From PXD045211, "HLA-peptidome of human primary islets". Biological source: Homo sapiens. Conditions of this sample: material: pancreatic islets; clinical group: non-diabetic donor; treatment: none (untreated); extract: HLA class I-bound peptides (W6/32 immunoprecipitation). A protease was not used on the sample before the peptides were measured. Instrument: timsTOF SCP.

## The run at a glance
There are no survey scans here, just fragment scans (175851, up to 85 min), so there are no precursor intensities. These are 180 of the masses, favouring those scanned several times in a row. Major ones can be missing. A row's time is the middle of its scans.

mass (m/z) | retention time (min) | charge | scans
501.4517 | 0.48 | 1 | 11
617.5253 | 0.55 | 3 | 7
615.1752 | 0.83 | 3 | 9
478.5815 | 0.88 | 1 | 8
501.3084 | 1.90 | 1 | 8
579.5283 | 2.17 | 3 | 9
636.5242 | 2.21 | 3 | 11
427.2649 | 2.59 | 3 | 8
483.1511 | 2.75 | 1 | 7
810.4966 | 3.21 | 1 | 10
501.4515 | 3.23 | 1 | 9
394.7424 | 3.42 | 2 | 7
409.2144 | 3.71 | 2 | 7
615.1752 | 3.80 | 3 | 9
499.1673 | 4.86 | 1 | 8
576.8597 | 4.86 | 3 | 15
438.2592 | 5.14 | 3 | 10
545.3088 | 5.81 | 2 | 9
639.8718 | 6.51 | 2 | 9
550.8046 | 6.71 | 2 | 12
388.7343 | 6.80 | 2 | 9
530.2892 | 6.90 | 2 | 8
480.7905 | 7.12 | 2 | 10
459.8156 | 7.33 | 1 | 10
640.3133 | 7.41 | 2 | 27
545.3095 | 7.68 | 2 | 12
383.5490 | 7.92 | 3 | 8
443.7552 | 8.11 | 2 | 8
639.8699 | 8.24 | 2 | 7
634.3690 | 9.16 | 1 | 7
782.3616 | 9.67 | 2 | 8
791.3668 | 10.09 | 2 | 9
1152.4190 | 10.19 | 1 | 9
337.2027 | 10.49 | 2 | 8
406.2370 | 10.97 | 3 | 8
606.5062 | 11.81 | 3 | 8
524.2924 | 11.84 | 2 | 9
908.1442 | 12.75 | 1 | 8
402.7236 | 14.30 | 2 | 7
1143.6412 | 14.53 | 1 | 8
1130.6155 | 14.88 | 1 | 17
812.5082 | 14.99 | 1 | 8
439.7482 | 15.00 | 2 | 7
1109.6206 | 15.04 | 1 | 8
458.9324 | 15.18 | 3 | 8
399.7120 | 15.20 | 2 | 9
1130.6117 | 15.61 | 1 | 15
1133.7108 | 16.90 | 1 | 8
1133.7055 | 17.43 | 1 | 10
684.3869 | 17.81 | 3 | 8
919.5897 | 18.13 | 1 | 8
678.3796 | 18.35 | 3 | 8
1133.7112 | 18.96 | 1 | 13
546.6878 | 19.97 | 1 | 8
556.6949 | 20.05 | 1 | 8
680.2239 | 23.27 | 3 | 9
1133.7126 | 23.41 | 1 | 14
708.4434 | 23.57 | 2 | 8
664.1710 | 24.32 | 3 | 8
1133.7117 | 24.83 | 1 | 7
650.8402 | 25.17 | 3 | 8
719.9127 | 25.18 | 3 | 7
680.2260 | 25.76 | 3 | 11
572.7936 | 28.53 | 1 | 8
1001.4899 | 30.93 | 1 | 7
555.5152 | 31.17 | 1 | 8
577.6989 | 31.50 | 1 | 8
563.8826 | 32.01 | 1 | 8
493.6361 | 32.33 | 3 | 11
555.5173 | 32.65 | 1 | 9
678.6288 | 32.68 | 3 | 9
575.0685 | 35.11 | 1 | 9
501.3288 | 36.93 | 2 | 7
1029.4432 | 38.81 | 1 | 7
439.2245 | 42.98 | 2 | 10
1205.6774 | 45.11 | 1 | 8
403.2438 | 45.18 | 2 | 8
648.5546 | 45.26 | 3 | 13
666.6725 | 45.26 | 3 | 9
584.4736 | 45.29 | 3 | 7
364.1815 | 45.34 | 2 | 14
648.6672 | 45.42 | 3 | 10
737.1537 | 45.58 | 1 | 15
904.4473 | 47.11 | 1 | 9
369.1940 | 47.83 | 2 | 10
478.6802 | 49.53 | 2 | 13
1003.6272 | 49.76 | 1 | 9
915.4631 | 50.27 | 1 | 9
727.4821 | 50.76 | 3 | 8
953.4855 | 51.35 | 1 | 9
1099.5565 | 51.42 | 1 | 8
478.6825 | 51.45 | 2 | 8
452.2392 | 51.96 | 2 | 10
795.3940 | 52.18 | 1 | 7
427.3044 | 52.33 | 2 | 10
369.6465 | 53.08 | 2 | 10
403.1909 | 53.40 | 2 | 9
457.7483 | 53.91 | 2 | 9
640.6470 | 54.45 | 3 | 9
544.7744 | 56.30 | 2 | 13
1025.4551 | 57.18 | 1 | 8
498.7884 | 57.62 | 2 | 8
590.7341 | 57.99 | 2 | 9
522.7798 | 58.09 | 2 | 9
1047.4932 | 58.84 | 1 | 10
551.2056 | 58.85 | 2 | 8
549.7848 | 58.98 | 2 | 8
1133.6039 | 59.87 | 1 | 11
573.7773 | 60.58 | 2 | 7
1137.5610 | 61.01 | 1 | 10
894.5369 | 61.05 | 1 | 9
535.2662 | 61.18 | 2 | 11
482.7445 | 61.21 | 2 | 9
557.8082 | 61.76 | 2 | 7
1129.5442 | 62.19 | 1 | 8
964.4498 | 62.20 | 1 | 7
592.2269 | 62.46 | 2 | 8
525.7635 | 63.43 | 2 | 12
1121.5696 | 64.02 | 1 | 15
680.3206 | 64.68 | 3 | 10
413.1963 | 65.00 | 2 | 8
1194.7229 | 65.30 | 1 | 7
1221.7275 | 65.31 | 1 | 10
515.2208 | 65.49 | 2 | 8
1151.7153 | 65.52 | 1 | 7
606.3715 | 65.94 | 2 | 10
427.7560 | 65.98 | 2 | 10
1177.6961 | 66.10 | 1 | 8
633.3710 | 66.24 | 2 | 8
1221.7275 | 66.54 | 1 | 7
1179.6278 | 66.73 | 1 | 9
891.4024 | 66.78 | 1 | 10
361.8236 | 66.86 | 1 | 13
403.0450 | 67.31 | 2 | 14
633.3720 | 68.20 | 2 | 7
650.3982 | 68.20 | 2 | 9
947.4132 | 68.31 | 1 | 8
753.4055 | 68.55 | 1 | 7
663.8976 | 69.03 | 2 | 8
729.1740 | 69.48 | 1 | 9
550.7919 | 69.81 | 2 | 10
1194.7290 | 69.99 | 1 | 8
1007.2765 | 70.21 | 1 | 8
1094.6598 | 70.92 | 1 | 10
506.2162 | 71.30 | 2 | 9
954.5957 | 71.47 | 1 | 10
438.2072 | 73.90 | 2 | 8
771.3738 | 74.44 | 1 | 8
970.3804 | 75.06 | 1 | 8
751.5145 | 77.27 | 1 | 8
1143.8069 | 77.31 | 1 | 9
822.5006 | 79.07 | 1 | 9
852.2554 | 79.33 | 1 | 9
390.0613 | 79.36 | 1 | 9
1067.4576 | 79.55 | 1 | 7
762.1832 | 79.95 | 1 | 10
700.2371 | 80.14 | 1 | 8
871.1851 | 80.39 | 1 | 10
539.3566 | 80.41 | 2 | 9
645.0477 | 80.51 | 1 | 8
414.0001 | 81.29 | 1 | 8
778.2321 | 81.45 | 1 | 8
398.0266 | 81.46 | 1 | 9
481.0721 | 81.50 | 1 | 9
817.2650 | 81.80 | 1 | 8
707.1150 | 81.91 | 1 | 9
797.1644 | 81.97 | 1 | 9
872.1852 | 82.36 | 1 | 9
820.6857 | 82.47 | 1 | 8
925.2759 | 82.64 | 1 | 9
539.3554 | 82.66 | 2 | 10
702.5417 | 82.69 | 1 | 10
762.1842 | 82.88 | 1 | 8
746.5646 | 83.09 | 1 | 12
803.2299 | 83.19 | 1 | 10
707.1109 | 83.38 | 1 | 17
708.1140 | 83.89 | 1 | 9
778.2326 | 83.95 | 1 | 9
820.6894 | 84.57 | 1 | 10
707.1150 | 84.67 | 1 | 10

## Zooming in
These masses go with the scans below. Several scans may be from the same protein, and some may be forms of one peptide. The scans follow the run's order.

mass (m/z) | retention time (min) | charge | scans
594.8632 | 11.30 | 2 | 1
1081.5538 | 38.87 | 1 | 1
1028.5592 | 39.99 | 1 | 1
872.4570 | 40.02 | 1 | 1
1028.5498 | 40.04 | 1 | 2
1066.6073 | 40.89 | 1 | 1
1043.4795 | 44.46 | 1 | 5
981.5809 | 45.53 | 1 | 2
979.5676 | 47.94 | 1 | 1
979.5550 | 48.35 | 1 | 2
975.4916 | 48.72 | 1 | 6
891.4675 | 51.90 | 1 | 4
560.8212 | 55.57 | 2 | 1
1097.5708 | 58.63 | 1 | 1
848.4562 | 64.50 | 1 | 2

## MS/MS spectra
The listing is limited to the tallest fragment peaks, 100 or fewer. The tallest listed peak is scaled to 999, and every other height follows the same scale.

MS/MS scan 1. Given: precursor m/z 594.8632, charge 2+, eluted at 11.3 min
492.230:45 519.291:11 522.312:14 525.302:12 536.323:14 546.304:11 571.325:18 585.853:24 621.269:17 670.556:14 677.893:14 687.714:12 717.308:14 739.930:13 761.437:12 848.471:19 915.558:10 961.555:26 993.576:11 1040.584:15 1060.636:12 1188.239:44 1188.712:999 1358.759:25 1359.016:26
Peptide call: KVLSNMIKQK
Certainty: 0.90
Lower-ranked matches: none
Fragment annotation: y(9)-NH3 2+ 522.312 | b(5)-NH3 525.302 | precursor-H2O 2+ 585.853 | y(6) 761.437 | y(7) 848.471 | y(8) 961.555 | y(9) 1060.636 | precursor 1188.712

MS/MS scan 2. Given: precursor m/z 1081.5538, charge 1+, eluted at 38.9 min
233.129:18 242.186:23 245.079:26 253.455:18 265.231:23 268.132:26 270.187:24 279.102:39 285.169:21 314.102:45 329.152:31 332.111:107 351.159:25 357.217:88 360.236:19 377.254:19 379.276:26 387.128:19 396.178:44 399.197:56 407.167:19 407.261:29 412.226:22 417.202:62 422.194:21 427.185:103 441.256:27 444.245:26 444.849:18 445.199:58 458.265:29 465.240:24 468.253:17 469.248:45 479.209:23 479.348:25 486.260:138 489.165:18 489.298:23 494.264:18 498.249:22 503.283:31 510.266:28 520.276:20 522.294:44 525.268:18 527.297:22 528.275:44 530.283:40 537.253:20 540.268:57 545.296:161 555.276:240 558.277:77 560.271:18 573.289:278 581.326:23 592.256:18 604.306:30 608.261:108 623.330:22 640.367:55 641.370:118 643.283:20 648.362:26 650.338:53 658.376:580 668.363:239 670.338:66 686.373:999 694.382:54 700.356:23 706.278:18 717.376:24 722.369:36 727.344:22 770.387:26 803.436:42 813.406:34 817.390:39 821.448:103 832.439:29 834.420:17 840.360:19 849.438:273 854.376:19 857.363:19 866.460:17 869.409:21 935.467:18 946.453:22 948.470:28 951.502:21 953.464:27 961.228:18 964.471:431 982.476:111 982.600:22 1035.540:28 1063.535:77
Peptide call: KLDESIYDV
Certainty: 0.99
Lower-ranked matches: none
Fragment annotation: b(2) 242.186 | int DE 245.079 | int YD 279.102 | int DES-H2O 314.102 | int DES 332.111 | b(3) 357.217 | y(3) 396.178 | int LDES 445.199 | a(4) 458.265 | b(4)-H2O 468.253 | int SIYD 479.209 | b(4) 486.260 | a(5) 545.296 | b(5)-H2O 555.276 | b(5) 573.289 | a(6) 658.376 | b(6)-H2O 668.363 | b(6) 686.373 | a(7) 821.448 | y(7) 840.360 | b(7) 849.438 | y(8)-H2O 935.467 | b(8)-H2O 946.453 | y(8) 953.464 | b(8) 964.471 | precursor-H2O 1063.535

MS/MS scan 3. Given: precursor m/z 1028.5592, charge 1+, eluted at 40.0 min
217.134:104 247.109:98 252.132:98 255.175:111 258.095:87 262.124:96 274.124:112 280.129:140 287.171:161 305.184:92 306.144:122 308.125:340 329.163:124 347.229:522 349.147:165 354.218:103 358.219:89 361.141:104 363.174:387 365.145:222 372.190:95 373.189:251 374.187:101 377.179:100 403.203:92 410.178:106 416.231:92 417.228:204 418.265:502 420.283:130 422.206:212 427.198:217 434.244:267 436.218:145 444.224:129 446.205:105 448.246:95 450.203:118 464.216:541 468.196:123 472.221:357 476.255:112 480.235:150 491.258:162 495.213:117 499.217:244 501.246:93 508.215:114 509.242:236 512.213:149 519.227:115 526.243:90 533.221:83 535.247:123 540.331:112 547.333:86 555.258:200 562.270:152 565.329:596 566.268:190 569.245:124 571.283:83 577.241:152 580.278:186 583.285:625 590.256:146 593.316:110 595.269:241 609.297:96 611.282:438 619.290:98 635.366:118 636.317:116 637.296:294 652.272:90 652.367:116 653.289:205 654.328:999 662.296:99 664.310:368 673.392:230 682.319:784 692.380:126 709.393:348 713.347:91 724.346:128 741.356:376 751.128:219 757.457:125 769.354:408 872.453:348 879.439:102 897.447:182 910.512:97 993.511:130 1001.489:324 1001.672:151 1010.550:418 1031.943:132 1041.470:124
Peptide call: GVYGSFASKL
Certainty: 0.99
Lower-ranked matches: none
Fragment annotation: int ASK 287.171 | int SFA 306.144 | int YGS 308.125 | y(3) 347.229 | b(4) 377.179 | y(4) 418.265 | int FASK 434.244 | a(5) 436.218 | b(5)-H2O 446.205 | b(5) 464.216 | y(5) 565.329 | a(6) 583.285 | b(6) 611.282 | y(6) 652.367 | a(7) 654.328 | b(7)-H2O 664.310 | b(7) 682.319 | y(7) 709.393 | a(8) 741.356 | b(8) 769.354 | y(8) 872.453 | b(9)-H2O 879.439 | b(9) 897.447

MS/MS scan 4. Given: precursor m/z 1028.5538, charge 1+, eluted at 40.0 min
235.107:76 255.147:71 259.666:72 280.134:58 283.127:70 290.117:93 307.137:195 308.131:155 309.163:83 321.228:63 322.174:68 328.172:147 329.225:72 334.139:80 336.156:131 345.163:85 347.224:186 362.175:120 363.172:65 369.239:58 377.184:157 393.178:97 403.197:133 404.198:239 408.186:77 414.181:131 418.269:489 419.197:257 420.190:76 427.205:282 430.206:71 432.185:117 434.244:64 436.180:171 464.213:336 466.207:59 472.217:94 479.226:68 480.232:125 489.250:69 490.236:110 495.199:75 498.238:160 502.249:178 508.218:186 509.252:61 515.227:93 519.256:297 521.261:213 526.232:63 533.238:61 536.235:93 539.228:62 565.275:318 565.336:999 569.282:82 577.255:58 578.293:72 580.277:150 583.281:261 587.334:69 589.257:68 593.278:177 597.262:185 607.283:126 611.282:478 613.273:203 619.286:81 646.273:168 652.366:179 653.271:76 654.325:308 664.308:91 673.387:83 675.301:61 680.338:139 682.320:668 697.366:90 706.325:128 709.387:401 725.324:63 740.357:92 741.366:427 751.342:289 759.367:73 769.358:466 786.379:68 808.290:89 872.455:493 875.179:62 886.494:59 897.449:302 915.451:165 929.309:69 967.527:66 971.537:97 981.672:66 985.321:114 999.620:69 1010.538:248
Same precursor as scan 3 and at about the same time. Recurring here: scan 3's b(8), b(9), y(3), y(4), y(5), y(6), y(7) and y(8).
Peptide call: GVYGSFASKL
Certainty: 0.99
Lower-ranked matches: none
Fragment annotation: y(3)-H2O 329.225 | y(3) 347.224 | int GSFA 363.172 | b(4) 377.184 | int SFAS 393.178 | y(4) 418.269 | int FASK 434.244 | b(5) 464.213 | y(5) 565.336 | a(6) 583.281 | b(6)-H2O 593.278 | b(6) 611.282 | y(6) 652.366 | a(7) 654.325 | b(7)-H2O 664.308 | b(7) 682.320 | y(7) 709.387 | a(8) 741.366 | b(8)-H2O 751.342 | b(8) 769.358 | y(8) 872.455 | b(9) 897.449 | y(9) 971.537 | precursor-H2O 1010.538

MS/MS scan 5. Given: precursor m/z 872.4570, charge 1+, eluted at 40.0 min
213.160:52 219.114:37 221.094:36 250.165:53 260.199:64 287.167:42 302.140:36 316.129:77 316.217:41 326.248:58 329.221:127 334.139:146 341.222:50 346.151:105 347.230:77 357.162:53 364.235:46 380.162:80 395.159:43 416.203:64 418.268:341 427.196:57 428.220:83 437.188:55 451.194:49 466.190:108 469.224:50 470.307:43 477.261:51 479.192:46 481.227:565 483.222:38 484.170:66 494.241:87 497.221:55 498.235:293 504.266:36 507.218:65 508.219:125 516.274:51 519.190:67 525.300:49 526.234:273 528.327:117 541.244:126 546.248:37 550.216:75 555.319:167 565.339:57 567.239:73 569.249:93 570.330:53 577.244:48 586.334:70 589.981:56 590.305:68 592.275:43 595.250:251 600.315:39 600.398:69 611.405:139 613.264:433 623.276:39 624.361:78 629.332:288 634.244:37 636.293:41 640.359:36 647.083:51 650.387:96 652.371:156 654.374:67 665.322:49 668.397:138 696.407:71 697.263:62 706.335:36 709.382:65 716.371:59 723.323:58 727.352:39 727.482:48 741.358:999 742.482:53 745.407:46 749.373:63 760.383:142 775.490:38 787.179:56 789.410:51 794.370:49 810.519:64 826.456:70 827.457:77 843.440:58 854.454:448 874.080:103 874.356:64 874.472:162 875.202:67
Compared with scan 4, the neutral mass is about 156.10 Da lighter. Shared peaks include that scan's y(3), y(4), y(5), y(6) and y(7). Shifted by that mass: that scan's b(4) to 221.094 (b(2) here), b(7) to 526.234 (b(5) here), b(8) to 613.264 (b(6) here), b(9) to 741.358 (b(7) here).
Peptide call: YGSFASKL
Certainty: 0.99
Lower-ranked matches: none
Fragment annotation: b(2) 221.094 | y(2) 260.199 | y(3)-H2O 329.221 | y(3) 347.230 | y(4) 418.268 | b(4)-H2O 437.188 | a(5) 498.235 | b(5)-H2O 508.219 | b(5) 526.234 | y(5) 565.339 | b(6)-H2O 595.250 | b(6) 613.264 | y(6) 652.371 | y(7) 709.382 | b(7) 741.358 | precursor-H2O 854.454

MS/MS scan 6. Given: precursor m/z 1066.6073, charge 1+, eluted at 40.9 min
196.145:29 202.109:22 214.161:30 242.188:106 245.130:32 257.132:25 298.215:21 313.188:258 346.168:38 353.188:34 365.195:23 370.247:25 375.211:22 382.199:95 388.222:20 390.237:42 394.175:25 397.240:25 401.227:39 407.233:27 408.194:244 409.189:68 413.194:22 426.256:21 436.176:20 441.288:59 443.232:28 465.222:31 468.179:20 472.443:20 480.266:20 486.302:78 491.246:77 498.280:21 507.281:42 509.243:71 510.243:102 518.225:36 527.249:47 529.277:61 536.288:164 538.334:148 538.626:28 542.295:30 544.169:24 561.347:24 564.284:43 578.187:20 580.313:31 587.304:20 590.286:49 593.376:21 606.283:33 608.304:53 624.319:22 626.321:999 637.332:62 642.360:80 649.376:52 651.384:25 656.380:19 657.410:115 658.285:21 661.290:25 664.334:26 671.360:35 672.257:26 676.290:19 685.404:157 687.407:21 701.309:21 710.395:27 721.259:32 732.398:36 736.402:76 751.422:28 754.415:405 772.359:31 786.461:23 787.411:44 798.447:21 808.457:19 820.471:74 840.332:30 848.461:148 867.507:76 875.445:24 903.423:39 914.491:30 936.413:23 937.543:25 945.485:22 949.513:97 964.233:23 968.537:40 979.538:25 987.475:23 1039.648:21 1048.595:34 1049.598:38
Peptide call: AQIKPFYTV
Certainty: 0.99
Lower-ranked matches: none
Fragment annotation: int IK 242.188 | int PF 245.130 | b(3) 313.188 | int QIK 370.247 | y(3) 382.199 | int PFY 408.194 | b(4) 441.288 | int IKPF 486.302 | int PFYT 509.243 | y(4) 529.277 | int KPFY 536.288 | b(5) 538.334 | y(5)-H2O 608.304 | y(5) 626.321 | a(6) 657.410 | b(6) 685.404 | y(6)-H2O 736.402 | y(6) 754.415 | a(7) 820.471 | b(7) 848.461 | y(7) 867.507 | b(8) 949.513 | precursor-H2O 1048.595 | precursor-NH3 1049.598

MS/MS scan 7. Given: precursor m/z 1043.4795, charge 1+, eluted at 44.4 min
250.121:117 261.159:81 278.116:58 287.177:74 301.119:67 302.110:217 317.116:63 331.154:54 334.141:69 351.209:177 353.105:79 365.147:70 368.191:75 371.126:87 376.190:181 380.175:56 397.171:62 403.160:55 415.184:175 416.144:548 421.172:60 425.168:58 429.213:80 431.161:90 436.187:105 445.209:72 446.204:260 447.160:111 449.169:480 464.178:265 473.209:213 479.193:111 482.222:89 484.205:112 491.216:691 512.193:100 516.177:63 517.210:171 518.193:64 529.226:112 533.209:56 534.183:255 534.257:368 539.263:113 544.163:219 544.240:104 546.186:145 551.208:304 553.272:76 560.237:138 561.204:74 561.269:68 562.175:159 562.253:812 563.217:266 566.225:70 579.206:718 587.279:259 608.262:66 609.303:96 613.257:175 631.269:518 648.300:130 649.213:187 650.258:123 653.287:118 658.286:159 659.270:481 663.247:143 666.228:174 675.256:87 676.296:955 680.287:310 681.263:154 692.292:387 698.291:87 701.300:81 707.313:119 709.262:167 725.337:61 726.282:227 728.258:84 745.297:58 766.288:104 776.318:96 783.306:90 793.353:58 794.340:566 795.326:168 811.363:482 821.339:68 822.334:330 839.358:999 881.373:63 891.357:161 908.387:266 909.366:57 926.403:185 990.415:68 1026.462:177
Peptide call: FIDDANYSV
Certainty: 0.99
Lower-ranked matches: none
Fragment annotation: b(2) 261.159 | int DAN 301.119 | int NYS 365.147 | y(3) 368.191 | b(3) 376.190 | int IDDA 415.184 | int DDAN 416.144 | int ANYS 436.187 | int DANY 464.178 | b(4)-H2O 473.209 | y(4) 482.222 | b(4) 491.216 | a(5) 534.257 | b(5)-H2O 544.240 | y(5) 553.272 | b(5) 562.253 | a(6) 648.300 | y(6)-H2O 650.258 | b(6)-H2O 658.286 | b(6)-NH3 659.270 | b(6) 676.296 | y(7)-NH3 766.288 | y(7) 783.306 | a(7) 811.363 | b(7)-H2O 821.339 | b(7)-NH3 822.334 | b(7) 839.358 | b(8)-H2O 908.387 | b(8)-NH3 909.366 | b(8) 926.403 | precursor-NH3 1026.462

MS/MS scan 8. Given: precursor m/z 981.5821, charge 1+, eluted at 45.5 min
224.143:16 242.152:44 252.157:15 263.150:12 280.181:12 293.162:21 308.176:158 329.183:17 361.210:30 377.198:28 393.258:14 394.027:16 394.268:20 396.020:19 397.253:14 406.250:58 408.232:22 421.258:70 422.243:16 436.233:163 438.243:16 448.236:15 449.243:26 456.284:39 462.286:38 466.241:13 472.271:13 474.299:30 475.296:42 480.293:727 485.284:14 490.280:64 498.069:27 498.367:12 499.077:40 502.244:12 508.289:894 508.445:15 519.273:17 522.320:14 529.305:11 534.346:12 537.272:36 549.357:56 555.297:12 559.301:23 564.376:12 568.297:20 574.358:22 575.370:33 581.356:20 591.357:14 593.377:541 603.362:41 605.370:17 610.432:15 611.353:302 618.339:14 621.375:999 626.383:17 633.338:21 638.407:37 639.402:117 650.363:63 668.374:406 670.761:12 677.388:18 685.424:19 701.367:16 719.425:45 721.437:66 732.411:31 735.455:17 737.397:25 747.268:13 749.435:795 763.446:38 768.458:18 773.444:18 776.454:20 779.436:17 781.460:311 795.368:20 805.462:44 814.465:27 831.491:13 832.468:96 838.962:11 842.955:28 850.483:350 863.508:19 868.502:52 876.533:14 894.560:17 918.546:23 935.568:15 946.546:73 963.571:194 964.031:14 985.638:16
Peptide call: SLIGHLQTL
Certainty: 0.99
Lower-ranked matches: none
Fragment annotation: int LQ 242.152 | int IGH 308.176 | y(3) 361.210 | int LIGH 421.258 | int GHLQ 436.233 | y(4)-H2O 456.284 | y(4) 474.299 | a(5) 480.293 | b(5)-H2O 490.280 | b(5) 508.289 | a(6) 593.377 | b(6)-H2O 603.362 | y(5) 611.353 | b(6) 621.375 | y(6)-H2O 650.363 | y(6) 668.374 | a(7) 721.437 | b(7)-NH3 732.411 | b(7) 749.435 | y(7)-H2O 763.446 | y(7) 781.460 | b(8)-H2O 832.468 | b(8) 850.483 | y(8)-H2O 876.533 | precursor-H2O 963.571

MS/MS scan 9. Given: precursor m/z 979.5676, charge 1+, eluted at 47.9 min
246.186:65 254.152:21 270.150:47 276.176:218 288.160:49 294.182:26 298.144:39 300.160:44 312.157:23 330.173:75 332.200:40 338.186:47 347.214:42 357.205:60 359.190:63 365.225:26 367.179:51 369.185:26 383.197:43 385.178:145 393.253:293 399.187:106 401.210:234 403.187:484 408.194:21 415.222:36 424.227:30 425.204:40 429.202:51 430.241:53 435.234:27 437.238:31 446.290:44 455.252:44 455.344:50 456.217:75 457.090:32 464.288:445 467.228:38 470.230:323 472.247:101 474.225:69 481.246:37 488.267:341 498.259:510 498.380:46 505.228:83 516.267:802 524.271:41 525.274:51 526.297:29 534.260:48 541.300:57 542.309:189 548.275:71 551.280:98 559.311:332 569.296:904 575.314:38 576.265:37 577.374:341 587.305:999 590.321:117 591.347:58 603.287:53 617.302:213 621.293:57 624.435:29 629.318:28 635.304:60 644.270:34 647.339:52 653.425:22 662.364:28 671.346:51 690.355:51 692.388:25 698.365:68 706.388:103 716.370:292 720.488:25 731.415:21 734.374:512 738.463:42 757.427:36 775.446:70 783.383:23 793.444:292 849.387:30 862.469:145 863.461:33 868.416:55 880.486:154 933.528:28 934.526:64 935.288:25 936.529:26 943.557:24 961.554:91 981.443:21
Peptide call: SVTDLAFKV
Certainty: 0.99
Lower-ranked matches: none
Fragment annotation: y(2) 246.186 | int FK 276.176 | b(3) 288.160 | int DLA 300.160 | int LAF 332.200 | int AFK 347.214 | b(4)-H2O 385.178 | y(3) 393.253 | int TDLA 401.210 | b(4) 403.187 | y(4) 464.288 | a(5) 488.267 | b(5)-H2O 498.259 | b(5) 516.267 | a(6) 559.311 | b(6)-H2O 569.296 | y(5) 577.374 | b(6) 587.305 | y(6) 692.388 | a(7) 706.388 | b(7)-H2O 716.370 | b(7) 734.374 | y(7)-H2O 775.446 | y(7) 793.444 | b(8) 862.469 | b(8) isotope 863.461 | precursor-H2O 961.554

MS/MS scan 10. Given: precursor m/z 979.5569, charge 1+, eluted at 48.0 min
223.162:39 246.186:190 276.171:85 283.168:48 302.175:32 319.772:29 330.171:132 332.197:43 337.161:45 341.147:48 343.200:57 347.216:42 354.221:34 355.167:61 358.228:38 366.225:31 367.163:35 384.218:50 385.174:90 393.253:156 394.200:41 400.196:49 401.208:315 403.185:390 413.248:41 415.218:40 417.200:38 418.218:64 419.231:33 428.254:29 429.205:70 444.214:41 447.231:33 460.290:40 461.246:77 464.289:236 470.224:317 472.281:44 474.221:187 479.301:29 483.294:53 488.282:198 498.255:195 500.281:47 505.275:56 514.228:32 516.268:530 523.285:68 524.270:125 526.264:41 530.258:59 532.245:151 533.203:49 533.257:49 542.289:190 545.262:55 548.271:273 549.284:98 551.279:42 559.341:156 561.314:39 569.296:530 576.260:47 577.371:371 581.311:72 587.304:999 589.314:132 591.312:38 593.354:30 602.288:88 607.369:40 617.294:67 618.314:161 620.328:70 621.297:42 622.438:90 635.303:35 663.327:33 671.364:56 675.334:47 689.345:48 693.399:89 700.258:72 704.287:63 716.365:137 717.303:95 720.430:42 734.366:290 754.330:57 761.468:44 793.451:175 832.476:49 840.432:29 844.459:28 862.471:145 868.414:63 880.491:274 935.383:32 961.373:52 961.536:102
Same precursor as scan 9 and at about the same time. The peaks in common include that scan's b(6), b(7), b(8), y(2), y(3), y(4), y(5) and y(7).
Peptide call: SVTDLAFKV
Certainty: 0.99
Lower-ranked matches: none
Fragment annotation: y(2) 246.186 | int FK 276.171 | int TDL 330.171 | int LAF 332.197 | b(4)-H2O 385.174 | y(3) 393.253 | int TDLA 401.208 | b(4) 403.185 | int DLAF 447.231 | int LAFK 460.290 | y(4) 464.289 | b(5)-H2O 498.255 | b(5) 516.268 | b(6)-H2O 569.296 | y(5) 577.371 | b(6) 587.304 | b(7)-H2O 716.365 | b(7) 734.366 | y(7) 793.451 | b(8)-H2O 844.459 | b(8) 862.471 | precursor-H2O 961.536

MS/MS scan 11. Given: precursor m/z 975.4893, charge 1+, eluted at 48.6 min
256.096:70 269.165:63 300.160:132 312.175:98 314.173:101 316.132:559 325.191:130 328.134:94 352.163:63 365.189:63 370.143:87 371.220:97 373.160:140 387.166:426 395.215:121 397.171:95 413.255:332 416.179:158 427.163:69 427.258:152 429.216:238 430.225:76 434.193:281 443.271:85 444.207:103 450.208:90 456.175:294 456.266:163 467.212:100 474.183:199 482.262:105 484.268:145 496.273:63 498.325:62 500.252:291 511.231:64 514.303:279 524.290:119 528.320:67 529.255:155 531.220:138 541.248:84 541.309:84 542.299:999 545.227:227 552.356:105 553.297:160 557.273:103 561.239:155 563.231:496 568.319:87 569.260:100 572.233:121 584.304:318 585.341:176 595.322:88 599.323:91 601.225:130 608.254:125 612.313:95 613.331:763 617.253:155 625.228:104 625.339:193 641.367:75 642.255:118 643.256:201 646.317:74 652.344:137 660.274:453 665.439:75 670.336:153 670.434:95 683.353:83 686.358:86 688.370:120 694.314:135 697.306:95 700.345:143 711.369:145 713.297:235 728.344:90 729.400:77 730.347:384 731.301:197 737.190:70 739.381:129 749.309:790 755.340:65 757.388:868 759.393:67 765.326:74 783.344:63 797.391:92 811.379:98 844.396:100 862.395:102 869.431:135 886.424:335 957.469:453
Peptide call: LLWEAGSEA
Certainty: 0.99
Lower-ranked matches: none
Fragment annotation: int WEA 387.166 | b(3) 413.255 | y(5)-H2O 416.179 | int LWE 429.216 | int LWE isotope 430.225 | y(5) 434.193 | int LWEA 500.252 | a(4) 514.303 | b(4)-H2O 524.290 | b(4) 542.299 | y(6)-H2O 545.227 | y(6) 563.231 | a(5) 585.341 | b(5)-H2O 595.322 | b(5) 613.331 | b(6)-H2O 652.344 | a(7) 729.400 | y(7)-H2O 731.301 | b(7)-H2O 739.381 | y(7) 749.309 | b(7) 757.388 | y(8)-H2O 844.396 | y(8) 862.395 | b(8) 886.424 | precursor-H2O 957.469

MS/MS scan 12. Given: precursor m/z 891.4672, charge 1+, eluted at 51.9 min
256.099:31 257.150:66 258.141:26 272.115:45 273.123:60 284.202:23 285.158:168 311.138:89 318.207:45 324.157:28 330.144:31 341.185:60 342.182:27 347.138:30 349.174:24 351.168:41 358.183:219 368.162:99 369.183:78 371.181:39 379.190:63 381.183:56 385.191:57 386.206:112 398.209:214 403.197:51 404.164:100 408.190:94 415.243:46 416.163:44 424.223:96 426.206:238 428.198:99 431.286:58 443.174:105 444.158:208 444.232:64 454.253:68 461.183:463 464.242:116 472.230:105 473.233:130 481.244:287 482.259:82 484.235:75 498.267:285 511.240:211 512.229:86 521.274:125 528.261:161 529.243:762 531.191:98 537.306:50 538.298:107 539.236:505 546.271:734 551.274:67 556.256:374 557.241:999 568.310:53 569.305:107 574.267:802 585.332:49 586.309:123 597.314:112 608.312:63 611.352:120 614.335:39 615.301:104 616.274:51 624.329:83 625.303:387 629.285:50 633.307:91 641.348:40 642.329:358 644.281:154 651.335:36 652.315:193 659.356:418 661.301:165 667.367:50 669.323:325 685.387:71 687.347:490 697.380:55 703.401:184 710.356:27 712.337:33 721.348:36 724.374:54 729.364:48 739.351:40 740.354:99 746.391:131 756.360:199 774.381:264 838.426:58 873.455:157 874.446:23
Peptide call: GMTNGILSV
Certainty: 0.99
Lower-ranked matches: none
Fragment annotation: int TNG 273.123 | int GIL 284.202 | int NGI 285.158 | y(3) 318.207 | int MTN 347.138 | int TNGI 386.206 | b(4) 404.164 | y(4) 431.286 | b(5)-H2O 443.174 | b(5)-NH3 444.158 | b(5) 461.183 | a(6) 546.271 | b(6)-H2O 556.256 | b(6)-NH3 557.241 | b(6) 574.267 | y(6)-NH3 585.332 | a(7) 659.356 | y(7)-H2O 685.387 | b(7) 687.347 | y(7) 703.401 | a(8) 746.391 | b(8)-H2O 756.360 | b(8) 774.381 | precursor-H2O 873.455 | precursor-NH3 874.446

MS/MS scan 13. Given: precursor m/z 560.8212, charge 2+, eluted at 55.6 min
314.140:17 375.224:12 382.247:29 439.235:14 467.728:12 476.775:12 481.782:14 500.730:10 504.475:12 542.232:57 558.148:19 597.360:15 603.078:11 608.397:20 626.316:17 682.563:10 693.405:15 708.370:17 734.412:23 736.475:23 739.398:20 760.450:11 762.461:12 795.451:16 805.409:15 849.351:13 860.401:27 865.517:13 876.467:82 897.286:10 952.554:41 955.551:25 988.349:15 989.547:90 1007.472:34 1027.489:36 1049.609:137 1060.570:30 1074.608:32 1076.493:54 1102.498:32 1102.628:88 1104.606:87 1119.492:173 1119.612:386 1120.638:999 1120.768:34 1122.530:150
Peptide call: APSEQLLHLI
Certainty: 0.99
Lower-ranked matches: none
Fragment annotation: y(3) 382.247 | y(8) 2+ 476.775 | b(6) 626.316 | y(6) 736.475 | b(7) 739.398 | y(7) 865.517 | b(8) 876.467 | y(8) 952.554 | b(9) 989.547 | y(9) 1049.609 | precursor 1120.638

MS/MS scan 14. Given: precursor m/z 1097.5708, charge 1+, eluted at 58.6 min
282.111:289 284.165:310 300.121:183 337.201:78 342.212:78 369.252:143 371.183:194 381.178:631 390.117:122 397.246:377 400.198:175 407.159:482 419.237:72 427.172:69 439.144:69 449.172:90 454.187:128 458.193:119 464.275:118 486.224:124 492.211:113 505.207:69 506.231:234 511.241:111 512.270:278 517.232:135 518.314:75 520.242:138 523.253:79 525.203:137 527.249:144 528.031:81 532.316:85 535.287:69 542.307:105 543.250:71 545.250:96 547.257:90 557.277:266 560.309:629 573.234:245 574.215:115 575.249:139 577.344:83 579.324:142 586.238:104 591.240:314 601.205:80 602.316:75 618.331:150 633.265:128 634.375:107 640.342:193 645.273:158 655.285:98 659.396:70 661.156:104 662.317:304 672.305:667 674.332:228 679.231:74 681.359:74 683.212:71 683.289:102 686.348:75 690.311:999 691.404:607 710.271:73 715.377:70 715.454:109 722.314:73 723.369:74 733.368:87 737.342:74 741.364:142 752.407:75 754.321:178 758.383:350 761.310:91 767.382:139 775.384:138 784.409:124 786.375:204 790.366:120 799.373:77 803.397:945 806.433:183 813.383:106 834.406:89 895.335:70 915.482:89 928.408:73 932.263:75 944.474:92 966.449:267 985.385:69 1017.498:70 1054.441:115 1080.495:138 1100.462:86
Peptide call: YQDPSVLYI
Certainty: 0.99
Lower-ranked matches: none
Fragment annotation: int DPS-H2O 282.111 | int PSV 284.165 | int DPS 300.121 | int PSVL 397.246 | b(3) 407.159 | int PSVLY 560.309 | b(5)-H2O 573.234 | b(5)-NH3 574.215 | b(5) 591.240 | a(6) 662.317 | b(6)-H2O 672.305 | b(6) 690.311 | y(6) 691.404 | b(7)-NH3 786.375 | b(7) 803.397 | y(7) 806.433 | b(8) 966.449

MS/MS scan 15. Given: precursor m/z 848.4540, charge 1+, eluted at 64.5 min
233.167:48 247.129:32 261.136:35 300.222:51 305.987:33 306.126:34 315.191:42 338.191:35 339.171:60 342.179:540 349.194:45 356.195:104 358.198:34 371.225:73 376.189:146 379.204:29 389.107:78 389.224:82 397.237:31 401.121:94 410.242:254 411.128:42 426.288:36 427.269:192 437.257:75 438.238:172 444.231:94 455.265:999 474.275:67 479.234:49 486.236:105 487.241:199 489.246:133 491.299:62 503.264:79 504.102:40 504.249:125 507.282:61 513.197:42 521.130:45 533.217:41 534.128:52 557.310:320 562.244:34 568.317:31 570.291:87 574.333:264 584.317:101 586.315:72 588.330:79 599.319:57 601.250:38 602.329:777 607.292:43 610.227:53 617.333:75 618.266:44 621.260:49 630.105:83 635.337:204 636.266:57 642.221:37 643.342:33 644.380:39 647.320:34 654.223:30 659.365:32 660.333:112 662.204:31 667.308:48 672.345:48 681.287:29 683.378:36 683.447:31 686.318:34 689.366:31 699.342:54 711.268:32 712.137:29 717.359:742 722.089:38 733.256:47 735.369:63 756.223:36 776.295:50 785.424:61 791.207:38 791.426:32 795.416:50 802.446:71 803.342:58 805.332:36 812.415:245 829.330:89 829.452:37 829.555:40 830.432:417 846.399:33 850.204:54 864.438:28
Peptide call: GGVQLFDI
Certainty: 0.95
Lower-ranked matches: none
Fragment annotation: y(2) 247.129 | b(4) 342.179 | y(3)-H2O 376.189 | int QLF 389.224 | a(5) 427.269 | b(5)-H2O 437.257 | b(5)-NH3 438.238 | b(5) 455.265 | int QLFD 504.249 | y(4) 507.282 | a(6) 574.333 | b(6)-H2O 584.317 | b(6) 602.329 | y(5)-H2O 617.333 | y(5) 635.337 | a(7) 689.366 | b(7)-H2O 699.342 | b(7) 717.359 | y(7) 791.426 | precursor-H2O 830.432

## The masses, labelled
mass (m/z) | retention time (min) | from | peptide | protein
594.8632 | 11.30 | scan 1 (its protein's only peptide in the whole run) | KVLSNMIKQK | NSA2 (rests on one peptide)
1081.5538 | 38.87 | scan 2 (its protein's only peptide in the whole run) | KLDESIYDV | STRN3 (rests on one peptide)
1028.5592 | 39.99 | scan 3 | GVYGSFASKL | AZIN1
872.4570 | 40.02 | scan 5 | YGSFASKL | AZIN1
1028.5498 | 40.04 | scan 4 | GVYGSFASKL | AZIN1
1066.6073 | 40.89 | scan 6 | AQIKPFYTV | AZIN1
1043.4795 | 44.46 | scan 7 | FIDDANYSV | AZIN1
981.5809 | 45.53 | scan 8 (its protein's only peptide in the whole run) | SLIGHLQTL | DUSP5 (rests on one peptide)
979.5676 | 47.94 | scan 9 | SVTDLAFKV | HDAC7
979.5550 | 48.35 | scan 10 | SVTDLAFKV | HDAC7
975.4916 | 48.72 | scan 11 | LLWEAGSEA | PCDHB5
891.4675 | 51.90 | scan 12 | GMTNGILSV | UTP15
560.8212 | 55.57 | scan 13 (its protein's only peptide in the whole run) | APSEQLLHLI | CSTF1 (rests on one peptide)
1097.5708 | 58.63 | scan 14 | YQDPSVLYI | HDAC7
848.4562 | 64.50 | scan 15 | GGVQLFDI | UTP15

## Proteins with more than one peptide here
- Scans 3, 4, 5, 6 and 7: 4 peptides of Antizyme inhibitor 1 (AZIN1, O14977). These scans cover residues 4-12, 60-68 and 319-328 of its 448 residues.
- Scans 9, 10 and 14: 2 peptides of Histone deacetylase 7 (HDAC7, Q8WUI4). These scans cover residues 644-652 and 719-727 of its 952 residues.
- Scans 12 and 15: 2 peptides of U3 small nucleolar RNA-associated protein 15 homolog (UTP15, Q8TED0). These scans cover residues 102-109 and 307-315 of its 518 residues.